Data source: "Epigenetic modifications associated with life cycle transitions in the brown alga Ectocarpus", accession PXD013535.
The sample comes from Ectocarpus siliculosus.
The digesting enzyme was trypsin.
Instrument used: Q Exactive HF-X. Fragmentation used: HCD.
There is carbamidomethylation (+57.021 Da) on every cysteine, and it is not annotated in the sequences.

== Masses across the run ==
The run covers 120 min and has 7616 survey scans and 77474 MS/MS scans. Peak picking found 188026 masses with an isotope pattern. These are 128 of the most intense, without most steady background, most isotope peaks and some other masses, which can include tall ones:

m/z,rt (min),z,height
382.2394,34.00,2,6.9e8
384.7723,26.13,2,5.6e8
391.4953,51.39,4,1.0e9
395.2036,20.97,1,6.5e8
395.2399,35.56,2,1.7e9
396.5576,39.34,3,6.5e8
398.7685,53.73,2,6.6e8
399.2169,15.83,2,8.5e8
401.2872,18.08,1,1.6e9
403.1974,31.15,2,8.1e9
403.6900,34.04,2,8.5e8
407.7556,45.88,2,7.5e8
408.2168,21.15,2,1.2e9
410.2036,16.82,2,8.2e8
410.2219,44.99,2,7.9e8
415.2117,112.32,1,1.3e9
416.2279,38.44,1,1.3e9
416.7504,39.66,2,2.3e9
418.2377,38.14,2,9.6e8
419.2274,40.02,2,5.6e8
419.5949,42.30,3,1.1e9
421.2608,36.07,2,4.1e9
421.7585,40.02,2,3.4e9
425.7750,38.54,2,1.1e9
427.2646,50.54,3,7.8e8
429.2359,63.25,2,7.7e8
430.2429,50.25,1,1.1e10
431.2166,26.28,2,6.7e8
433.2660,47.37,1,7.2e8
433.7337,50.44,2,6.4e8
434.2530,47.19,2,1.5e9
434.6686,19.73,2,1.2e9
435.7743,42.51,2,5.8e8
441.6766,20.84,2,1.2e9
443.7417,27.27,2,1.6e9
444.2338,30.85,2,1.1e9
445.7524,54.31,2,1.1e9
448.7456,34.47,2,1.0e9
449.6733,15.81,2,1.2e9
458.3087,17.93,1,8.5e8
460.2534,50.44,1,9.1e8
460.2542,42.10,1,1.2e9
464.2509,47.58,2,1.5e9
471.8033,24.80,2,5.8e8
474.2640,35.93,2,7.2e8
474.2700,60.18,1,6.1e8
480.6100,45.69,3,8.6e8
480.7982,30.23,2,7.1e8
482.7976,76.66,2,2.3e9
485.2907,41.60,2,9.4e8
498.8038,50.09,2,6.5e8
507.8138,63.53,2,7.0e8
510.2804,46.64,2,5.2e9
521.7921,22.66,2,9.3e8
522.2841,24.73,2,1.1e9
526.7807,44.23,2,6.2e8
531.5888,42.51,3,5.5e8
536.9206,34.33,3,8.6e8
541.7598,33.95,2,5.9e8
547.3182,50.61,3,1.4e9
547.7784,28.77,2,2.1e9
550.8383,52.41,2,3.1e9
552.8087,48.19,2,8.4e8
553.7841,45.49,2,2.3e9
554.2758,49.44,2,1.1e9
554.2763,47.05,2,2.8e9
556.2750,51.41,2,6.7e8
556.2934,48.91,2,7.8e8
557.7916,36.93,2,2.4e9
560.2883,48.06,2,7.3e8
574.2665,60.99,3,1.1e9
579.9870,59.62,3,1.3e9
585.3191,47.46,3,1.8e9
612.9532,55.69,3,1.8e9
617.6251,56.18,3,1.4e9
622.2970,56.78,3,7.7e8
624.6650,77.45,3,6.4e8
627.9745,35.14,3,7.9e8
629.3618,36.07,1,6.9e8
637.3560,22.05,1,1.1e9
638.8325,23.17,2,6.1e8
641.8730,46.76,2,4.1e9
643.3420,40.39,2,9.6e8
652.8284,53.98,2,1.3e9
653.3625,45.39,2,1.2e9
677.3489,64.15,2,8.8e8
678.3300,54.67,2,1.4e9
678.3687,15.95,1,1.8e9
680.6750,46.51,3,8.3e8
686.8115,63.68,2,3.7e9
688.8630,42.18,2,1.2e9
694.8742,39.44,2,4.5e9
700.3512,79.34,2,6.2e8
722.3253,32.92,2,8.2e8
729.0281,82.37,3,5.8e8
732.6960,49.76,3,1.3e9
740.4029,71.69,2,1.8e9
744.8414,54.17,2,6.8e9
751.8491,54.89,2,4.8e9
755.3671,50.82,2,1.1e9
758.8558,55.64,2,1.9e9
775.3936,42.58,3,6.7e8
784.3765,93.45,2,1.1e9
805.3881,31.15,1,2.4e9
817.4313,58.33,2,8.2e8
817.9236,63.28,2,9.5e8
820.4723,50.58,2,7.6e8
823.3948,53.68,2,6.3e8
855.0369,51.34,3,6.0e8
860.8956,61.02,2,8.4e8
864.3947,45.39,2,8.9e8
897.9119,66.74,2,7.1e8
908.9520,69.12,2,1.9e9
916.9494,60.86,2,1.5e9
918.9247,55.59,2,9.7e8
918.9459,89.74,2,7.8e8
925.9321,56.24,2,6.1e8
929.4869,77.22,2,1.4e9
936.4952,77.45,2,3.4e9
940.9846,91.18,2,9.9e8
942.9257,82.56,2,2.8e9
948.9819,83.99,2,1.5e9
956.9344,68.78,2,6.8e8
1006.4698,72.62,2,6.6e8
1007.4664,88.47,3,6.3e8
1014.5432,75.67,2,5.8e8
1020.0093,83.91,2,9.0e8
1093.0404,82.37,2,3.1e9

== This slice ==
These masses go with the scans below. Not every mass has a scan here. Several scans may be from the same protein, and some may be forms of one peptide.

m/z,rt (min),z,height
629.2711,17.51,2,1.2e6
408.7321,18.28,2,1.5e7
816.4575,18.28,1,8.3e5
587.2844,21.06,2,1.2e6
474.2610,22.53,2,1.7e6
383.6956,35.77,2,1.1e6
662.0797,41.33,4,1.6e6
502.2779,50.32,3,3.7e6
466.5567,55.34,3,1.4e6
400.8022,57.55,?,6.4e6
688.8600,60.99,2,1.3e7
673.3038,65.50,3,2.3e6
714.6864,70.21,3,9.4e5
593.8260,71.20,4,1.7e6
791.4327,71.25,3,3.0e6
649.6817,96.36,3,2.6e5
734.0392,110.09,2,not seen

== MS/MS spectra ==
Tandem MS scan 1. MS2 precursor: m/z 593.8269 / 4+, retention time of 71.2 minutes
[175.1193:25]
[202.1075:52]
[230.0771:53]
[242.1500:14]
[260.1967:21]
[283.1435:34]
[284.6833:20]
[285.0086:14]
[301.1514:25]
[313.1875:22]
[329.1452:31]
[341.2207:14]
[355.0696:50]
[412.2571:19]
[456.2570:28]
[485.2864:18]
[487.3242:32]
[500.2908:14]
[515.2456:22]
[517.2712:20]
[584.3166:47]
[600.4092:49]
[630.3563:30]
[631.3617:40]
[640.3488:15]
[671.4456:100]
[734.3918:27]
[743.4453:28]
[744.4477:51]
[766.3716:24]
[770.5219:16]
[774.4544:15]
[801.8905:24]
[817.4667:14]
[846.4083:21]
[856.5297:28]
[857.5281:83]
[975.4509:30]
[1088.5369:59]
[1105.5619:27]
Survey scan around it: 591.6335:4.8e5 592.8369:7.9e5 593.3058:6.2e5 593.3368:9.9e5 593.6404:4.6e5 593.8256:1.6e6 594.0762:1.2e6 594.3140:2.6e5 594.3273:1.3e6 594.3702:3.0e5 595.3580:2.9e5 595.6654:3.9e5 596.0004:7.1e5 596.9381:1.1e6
Putative peptide: RLGEQFDELKEEGAVAIQVIK [99%]
Source protein: hydroxymethylbilane synthase (PBGD, D7FMY2)
Fragment annotation:
  260.1967 y2+
  487.3242 y4+
  600.4092 y5+
  671.4456 y6+
  770.5219 y7+
  456.2570 b4+
  584.3166 b5+
  846.4083 b7+
  975.4509 b8+
  1088.5369 b9+
  766.3716 b13++
  801.8905 b14++
  242.1500 int. AVA
  313.1875 int. AIQ
  341.2207 int. IQV
  412.2571 int. VAIQ

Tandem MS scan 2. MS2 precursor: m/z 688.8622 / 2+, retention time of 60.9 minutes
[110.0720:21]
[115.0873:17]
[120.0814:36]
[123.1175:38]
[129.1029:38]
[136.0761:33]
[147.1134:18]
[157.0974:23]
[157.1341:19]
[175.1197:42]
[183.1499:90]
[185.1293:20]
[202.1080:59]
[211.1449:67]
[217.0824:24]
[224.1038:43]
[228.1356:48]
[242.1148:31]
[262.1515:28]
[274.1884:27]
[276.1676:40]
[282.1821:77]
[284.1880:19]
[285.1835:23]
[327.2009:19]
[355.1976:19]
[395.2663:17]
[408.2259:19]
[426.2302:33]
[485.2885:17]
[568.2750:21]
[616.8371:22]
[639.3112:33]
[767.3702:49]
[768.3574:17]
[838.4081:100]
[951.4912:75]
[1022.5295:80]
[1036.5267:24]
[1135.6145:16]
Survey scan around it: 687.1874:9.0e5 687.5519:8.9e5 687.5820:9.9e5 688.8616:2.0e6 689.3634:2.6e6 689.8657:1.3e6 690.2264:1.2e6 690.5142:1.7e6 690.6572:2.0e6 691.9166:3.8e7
Putative peptide: GSPLALAQAYETR [99%]
Source protein: hydroxymethylbilane synthase (PBGD, D7FMY2)
Fragment annotation:
  175.1197 y1+
  276.1676 y2+
  568.2750 y4+
  639.3112 y5+
  767.3702 y6+
  838.4081 y7+
  951.4912 y8+
  1022.5295 y9+
  1135.6145 y10+
  616.8371 y11++
  242.1148 b3+
  355.1976 b4+
  224.1038 b3-H2O+
  408.2259 b5-H2O+
  327.2009 a4+
  157.1341 int. LA-CO
  183.1499 int. PL-CO
  185.1293 int. LA
  211.1449 int. PL
  282.1821 int. PLA
  395.2663 int. PLAL
  136.0761 imm(Y)

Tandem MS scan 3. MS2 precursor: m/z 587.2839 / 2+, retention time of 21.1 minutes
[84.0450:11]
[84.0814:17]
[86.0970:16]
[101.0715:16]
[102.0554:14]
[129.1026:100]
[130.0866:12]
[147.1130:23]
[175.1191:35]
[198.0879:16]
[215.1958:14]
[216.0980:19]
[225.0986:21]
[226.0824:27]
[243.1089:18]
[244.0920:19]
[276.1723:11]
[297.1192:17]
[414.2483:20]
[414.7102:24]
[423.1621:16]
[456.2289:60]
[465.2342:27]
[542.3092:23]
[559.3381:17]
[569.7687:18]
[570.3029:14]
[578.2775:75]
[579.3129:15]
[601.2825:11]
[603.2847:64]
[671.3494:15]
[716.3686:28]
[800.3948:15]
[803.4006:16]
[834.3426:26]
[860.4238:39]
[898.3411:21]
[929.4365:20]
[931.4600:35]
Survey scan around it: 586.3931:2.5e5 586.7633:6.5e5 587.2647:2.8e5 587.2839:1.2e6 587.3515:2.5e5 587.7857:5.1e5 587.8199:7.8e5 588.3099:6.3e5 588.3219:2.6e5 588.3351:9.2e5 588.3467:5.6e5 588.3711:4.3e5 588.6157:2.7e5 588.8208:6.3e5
Putative peptide: QNAGSLGNQER [99%]
Source protein: SAP domain-containing protein (Esi_0105_0044, D7FH56)
Fragment annotation:
  175.1191 y1+
  603.2847 y5+
  716.3686 y6+
  803.4006 y7+
  860.4238 y8+
  931.4600 y9+
  243.1089 b2+
  225.0986 b2-H2O+
  226.0824 b2-NH3+
  297.1192 b3-NH3+
  101.0715 a1+
  578.2775 prec-H2O++
  198.0879 int. AGS-H2O
  216.0980 int. AGS
  84.0450 imm(E-H2O)
  86.0970 imm(L/I)
  102.0554 imm(E)

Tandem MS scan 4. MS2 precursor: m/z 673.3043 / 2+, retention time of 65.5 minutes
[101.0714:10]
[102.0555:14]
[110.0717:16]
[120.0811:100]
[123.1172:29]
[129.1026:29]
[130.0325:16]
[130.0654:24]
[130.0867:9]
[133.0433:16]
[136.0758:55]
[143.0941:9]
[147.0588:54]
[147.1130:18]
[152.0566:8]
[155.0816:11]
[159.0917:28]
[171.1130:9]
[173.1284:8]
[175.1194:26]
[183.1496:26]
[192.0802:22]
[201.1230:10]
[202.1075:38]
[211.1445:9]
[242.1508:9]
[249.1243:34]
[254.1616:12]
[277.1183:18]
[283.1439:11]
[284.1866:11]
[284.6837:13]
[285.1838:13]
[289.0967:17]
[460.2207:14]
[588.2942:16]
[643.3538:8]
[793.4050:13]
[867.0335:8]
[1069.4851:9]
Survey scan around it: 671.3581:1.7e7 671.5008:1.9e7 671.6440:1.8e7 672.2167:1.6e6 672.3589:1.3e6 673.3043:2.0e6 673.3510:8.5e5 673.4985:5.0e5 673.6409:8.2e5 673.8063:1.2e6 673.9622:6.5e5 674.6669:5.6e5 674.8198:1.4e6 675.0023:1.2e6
Putative peptide: FEFDDVAM(ox)EVK [35%]
Source protein: Uncharacterized protein (Esi_0029_0141, D7FVF4), if the peptide is right
Fragment annotation:
  147.1130 y1+
  1069.4851 y9+
  277.1183 b2+
  129.1026 y1-H2O+
  130.0867 y1-NH3+
  249.1243 a2+
  102.0555 imm(E)
  120.0811 imm(F)

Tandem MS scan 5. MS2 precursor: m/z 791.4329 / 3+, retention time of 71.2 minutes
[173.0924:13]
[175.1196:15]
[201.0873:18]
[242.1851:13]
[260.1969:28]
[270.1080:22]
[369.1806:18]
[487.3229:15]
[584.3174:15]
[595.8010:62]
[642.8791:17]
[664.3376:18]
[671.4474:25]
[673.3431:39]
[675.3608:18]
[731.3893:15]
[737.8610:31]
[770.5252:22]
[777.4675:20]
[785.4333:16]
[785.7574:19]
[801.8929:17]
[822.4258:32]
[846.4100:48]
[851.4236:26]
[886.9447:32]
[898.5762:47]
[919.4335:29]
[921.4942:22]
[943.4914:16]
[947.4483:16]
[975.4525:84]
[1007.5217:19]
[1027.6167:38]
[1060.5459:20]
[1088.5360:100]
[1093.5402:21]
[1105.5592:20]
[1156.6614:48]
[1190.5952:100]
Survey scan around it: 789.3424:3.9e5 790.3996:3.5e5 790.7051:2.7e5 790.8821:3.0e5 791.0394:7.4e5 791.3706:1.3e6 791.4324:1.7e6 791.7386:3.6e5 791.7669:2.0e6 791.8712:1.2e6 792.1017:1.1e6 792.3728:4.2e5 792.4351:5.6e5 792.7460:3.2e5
The same neutral mass as scan 1, in a different charge state and at about the same time. The peaks in common include that scan's b7+, b8+, b9+, b14++, y2+, y4+, y6+ and y7+.
Putative peptide: RLGEQFDELKEEGAVAIQVIK [99%]
Source protein: hydroxymethylbilane synthase (PBGD, D7FMY2)
Fragment annotation:
  260.1969 y2+
  487.3229 y4+
  671.4474 y6+
  770.5252 y7+
  898.5762 y9+
  1027.6167 y10+
  1156.6614 y11+
  642.8791 y12++
  584.3174 b5+
  731.3893 b6+
  846.4100 b7+
  975.4525 b8+
  1088.5360 b9+
  673.3431 b11++
  737.8610 b12++
  801.8929 b14++
  851.4236 b15++
  886.9447 b16++
  943.4914 b17++
  1007.5217 b18++
  242.1851 y2-H2O+
  664.3376 b11-H2O++
  1060.5459 a9+
  785.4333 prec-H2O+++
  785.7574 prec-NH3+++

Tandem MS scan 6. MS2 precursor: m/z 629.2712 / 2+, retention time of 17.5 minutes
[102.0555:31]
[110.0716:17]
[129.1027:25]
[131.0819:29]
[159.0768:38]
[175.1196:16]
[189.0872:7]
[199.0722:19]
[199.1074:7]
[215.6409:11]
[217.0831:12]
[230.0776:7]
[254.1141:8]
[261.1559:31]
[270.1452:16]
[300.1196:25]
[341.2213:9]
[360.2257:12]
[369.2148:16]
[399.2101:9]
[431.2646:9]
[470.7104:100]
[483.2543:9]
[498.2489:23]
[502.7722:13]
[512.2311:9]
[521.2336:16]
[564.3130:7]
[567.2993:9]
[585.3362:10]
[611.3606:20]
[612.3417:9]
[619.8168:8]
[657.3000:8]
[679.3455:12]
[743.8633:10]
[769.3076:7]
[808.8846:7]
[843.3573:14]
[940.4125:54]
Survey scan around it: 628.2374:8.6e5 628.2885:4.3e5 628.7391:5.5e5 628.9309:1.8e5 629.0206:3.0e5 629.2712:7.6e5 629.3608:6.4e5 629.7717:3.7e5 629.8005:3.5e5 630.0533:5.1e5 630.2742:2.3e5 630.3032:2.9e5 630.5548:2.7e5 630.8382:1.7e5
Putative peptide: DTTPGEEEHRS [99%]
Source protein: Uncharacterized protein (Esi_0234_0022, D7FSI5)
Fragment annotation:
  399.2101 y3+
  657.3000 y5+
  843.3573 y7+
  940.4125 y8+
  470.7104 y8++
  521.2336 y9++
  217.0831 b2+
  769.3076 y6-NH3+
  512.2311 y9-H2O++
  199.0722 b2-H2O+
  300.1196 b3-H2O+
  189.0872 a2+
  199.1074 int. TP
  102.0555 imm(E)
  110.0716 imm(H)

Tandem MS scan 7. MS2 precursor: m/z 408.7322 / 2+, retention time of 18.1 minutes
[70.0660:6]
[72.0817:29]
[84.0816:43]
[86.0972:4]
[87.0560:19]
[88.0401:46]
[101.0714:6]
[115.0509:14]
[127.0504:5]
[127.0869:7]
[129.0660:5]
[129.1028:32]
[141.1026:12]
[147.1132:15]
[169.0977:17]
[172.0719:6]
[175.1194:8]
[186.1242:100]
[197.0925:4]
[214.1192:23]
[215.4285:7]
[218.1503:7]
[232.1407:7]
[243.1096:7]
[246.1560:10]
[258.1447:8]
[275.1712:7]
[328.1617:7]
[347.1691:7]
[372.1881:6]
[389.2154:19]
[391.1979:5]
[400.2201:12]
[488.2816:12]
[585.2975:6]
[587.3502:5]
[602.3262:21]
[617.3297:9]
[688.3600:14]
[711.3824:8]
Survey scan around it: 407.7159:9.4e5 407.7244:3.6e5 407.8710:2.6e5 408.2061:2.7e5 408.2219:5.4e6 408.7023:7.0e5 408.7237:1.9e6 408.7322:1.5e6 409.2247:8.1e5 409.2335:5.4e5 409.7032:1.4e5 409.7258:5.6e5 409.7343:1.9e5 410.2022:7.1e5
Putative peptide: KAELEAR [90%]
Fragment annotation:
  175.1194 y1+
  246.1560 y2+
  488.2816 y4+
  617.3297 y5+
  688.3600 y6+
  400.2201 prec-NH3++
  84.0816 imm(K-NH3)
  86.0972 imm(L/I)

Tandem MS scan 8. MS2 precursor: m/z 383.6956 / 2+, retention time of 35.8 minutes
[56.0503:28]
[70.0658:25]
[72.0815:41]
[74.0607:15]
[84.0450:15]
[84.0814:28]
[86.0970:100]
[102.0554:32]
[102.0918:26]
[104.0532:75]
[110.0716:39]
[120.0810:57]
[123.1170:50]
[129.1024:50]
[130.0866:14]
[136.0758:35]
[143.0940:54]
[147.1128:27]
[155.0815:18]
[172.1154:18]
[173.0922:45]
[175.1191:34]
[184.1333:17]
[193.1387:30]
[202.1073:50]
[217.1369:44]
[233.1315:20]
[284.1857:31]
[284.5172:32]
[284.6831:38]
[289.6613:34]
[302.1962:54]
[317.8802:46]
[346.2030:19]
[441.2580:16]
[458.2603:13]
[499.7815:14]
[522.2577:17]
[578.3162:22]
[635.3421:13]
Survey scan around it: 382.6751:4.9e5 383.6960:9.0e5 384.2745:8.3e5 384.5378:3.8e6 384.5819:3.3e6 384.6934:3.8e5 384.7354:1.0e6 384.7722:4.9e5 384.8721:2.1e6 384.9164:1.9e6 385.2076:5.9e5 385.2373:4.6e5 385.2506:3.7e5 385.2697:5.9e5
Putative peptide: not identified

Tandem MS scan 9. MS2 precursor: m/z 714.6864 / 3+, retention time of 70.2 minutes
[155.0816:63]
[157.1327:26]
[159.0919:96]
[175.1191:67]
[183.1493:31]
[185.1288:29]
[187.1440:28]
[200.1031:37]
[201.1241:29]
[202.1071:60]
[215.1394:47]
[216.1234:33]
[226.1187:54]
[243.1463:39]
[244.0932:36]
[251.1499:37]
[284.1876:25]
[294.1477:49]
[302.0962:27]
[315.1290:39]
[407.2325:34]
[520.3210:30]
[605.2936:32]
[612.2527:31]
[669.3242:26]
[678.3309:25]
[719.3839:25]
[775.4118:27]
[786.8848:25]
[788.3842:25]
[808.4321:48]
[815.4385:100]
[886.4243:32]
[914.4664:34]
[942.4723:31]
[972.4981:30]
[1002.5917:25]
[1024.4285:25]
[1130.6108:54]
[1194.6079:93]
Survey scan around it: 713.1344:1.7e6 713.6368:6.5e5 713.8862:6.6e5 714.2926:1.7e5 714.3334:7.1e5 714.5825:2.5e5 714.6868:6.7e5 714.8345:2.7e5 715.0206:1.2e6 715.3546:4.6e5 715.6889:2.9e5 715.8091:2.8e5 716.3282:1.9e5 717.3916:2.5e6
Putative peptide: unknown

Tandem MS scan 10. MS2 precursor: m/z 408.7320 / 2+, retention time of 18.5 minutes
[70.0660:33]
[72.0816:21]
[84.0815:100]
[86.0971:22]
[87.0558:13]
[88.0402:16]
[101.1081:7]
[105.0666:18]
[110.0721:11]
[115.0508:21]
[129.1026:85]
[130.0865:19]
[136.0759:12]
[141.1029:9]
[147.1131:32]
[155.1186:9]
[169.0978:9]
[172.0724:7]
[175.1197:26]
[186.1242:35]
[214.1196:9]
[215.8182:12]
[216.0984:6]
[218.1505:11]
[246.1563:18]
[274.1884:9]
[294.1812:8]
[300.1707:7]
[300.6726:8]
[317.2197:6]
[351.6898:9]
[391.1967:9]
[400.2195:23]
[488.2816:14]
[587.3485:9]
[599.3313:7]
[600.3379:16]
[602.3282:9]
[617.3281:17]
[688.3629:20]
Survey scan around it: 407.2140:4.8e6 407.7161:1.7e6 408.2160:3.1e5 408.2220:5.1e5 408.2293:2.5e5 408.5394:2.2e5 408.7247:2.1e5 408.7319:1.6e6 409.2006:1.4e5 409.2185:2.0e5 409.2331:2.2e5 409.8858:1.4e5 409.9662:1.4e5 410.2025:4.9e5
The same precursor as scan 7 and at about the same time. Shared peaks include that scan's y1+, y2+, y4+, y5+ and y6+.
Putative peptide: KAELEAR [90%]
Fragment annotation:
  175.1197 y1+
  246.1563 y2+
  488.2816 y4+
  617.3281 y5+
  688.3629 y6+
  101.1081 a1+
  400.2195 prec-NH3++
  84.0815 imm(K-NH3)
  86.0971 imm(L/I)

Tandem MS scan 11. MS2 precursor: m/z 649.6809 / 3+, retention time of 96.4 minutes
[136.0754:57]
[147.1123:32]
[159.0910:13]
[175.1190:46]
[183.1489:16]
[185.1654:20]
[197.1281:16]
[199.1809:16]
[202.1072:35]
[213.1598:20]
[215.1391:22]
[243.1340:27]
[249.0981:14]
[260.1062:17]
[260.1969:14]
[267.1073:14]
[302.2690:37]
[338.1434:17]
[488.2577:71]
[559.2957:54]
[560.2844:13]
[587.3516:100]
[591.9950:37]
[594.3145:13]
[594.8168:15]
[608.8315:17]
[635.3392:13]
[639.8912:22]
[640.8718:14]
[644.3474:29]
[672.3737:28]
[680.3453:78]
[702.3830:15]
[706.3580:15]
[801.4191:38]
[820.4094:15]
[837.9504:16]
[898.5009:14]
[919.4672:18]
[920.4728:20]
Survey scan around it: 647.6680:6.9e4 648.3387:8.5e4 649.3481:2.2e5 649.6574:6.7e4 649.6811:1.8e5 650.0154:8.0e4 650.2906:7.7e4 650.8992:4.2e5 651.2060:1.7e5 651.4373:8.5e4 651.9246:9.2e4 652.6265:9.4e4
Putative peptide: none found

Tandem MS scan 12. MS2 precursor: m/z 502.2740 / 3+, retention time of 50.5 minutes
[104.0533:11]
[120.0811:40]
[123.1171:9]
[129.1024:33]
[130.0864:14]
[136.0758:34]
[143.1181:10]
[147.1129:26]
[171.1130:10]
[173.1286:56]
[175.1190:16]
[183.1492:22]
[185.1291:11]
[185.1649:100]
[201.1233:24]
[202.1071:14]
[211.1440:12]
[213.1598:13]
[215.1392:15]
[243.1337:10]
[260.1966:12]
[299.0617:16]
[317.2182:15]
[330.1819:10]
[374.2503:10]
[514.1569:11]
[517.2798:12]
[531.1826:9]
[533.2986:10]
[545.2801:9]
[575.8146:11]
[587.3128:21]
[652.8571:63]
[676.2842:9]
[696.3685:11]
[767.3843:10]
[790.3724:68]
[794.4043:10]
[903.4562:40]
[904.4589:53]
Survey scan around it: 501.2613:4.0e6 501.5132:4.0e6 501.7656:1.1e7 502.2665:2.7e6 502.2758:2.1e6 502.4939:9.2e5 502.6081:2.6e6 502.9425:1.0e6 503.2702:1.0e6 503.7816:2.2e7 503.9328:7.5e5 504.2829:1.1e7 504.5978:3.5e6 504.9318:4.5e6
Putative peptide: GSPLALAQAYETRK [90%]
Source protein: hydroxymethylbilane synthase (PBGD, D7FMY2)
Fragment annotation:
  147.1129 y1+
  533.2986 y4+
  696.3685 y5+
  575.8146 y10++
  129.1024 y1-H2O+
  130.0864 y1-NH3+
  136.0758 imm(Y)

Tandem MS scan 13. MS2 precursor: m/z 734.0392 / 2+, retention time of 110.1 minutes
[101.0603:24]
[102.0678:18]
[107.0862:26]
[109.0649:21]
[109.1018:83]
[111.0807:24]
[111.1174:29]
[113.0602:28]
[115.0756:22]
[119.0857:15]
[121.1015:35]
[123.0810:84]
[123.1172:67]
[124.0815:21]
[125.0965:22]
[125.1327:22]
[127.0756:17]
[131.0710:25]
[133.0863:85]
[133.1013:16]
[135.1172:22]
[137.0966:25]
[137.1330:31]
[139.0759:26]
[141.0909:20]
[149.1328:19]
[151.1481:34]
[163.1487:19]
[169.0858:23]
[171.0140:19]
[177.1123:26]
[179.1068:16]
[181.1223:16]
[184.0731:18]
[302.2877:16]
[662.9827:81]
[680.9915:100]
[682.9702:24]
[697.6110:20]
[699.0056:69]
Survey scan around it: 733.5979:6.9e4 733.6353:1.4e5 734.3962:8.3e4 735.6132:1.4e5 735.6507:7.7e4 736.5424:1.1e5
Putative peptide: not identified

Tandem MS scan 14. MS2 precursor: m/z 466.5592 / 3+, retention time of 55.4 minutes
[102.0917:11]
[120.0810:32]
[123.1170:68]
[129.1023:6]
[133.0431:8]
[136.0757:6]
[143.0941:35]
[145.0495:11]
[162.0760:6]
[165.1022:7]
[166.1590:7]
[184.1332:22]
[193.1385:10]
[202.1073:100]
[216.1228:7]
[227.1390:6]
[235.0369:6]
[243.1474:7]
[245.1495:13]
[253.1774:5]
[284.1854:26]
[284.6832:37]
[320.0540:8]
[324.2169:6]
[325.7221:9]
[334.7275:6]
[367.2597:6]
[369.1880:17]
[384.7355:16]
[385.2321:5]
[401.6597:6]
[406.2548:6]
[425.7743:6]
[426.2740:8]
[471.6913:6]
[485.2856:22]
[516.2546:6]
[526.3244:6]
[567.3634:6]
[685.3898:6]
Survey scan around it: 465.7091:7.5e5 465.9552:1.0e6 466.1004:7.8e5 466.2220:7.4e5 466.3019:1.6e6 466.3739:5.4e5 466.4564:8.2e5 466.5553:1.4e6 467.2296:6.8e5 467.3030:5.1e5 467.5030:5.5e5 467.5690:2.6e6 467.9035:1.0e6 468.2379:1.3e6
Putative peptide: unknown

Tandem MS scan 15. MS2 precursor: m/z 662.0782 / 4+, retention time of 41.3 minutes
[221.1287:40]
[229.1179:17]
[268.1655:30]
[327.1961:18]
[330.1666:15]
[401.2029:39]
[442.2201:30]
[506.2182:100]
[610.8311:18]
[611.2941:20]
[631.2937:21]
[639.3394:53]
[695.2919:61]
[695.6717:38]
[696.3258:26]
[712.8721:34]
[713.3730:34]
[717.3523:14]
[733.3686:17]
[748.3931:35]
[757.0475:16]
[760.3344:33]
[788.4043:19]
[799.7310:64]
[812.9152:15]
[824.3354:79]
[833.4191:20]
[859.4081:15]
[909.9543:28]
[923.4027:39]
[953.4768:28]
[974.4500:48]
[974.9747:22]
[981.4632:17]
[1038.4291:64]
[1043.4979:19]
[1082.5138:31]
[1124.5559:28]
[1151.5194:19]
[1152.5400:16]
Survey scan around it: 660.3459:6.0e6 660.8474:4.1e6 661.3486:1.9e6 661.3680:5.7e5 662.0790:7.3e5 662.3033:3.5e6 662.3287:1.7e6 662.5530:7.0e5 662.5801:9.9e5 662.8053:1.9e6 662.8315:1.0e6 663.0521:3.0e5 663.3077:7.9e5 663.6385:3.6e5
Putative peptide: FTGAALHEGHEAFGGAGGPVEGPARPR [90%]
Source protein: Uncharacterized protein (Esi_0013_0207, D8LEF2)
Fragment annotation:
  327.1961 y6++
  610.8311 y13++
  639.3394 y14++
  712.8721 y15++
  748.3931 y16++
  812.9152 y17++
  909.9543 y19++
  695.6717 y21+++
  733.3686 y22+++
  757.0475 y23+++
  799.7310 y25+++
  833.4191 y26+++
  221.1287 a2+
  713.3730 y15++ 13C

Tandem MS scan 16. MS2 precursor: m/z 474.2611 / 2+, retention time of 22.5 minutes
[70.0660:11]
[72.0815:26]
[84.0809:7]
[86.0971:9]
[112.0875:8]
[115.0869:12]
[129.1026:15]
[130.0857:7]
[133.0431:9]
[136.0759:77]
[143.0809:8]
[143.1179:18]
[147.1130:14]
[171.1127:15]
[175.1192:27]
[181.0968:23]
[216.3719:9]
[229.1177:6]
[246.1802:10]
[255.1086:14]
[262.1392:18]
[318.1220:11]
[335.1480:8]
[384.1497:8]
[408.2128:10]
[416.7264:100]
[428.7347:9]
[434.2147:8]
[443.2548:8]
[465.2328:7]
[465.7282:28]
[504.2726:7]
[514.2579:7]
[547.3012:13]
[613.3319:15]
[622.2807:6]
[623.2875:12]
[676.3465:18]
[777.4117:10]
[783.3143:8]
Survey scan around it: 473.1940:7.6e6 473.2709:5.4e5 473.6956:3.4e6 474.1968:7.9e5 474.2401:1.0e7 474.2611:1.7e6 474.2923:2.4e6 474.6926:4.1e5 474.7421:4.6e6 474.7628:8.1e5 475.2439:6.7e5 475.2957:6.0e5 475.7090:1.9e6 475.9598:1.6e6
Putative peptide: VASSVSNVGK [90%]
Source protein: Uncharacterized protein (Esi_0234_0022, D7FSI5)
Fragment annotation:
  147.1130 y1+
  504.2726 y5+
  777.4117 y8+
  171.1127 b2+
  129.1026 y1-H2O+
  130.0857 y1-NH3+
  143.1179 a2+
  72.0815 imm(V)
  84.0809 imm(K-NH3)
Probable second peptide in the scan: DRELVCR, 2+, precursor 474.24. Ions: y1+ 175.1192, y2+ 335.1480, y3+ 434.2147, y4+ 547.3012, b5+ 613.3319, y5+ 676.3465

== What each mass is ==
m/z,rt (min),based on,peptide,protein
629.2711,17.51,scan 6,DTTPGEEEHRS,Uncharacterized protein (D7FSI5)
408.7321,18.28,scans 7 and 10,KAELEAR,-
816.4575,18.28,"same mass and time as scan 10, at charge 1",KAELEAR,-
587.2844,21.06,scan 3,QNAGSLGNQER,SAP domain-containing protein (D7FH56)
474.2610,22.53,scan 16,VASSVSNVGK,Uncharacterized protein (D7FSI5)
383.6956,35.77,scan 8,unlabelled,-
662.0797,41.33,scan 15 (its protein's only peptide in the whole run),FTGAALHEGHEAFGGAGGPVEGPARPR,Uncharacterized protein (D8LEF2) (rests on one peptide)
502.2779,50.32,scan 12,GSPLALAQAYETRK,PBGD
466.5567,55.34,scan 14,unlabelled,-
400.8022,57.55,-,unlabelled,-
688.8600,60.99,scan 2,GSPLALAQAYETR,PBGD
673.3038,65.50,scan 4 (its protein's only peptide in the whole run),FEFDDVAM(ox)EVK (only a guess),"Uncharacterized protein (D7FVF4), if the peptide is right (rests on one peptide)"
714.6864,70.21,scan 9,unlabelled,-
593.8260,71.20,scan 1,RLGEQFDELKEEGAVAIQVIK,PBGD
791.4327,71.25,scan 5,RLGEQFDELKEEGAVAIQVIK,PBGD
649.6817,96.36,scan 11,unlabelled,-
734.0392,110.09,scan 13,unlabelled,-

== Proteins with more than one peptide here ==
- Scans 1, 2, 5 and 12: 3 peptides of hydroxymethylbilane synthase (PBGD, D7FMY2). These scans cover residues 65-99 of its 373 residues.
- Scans 6 and 16: 2 peptides of Uncharacterized protein (Esi_0234_0022, D7FSI5). These scans cover residues 245-254 and 267-277 of its 277 residues.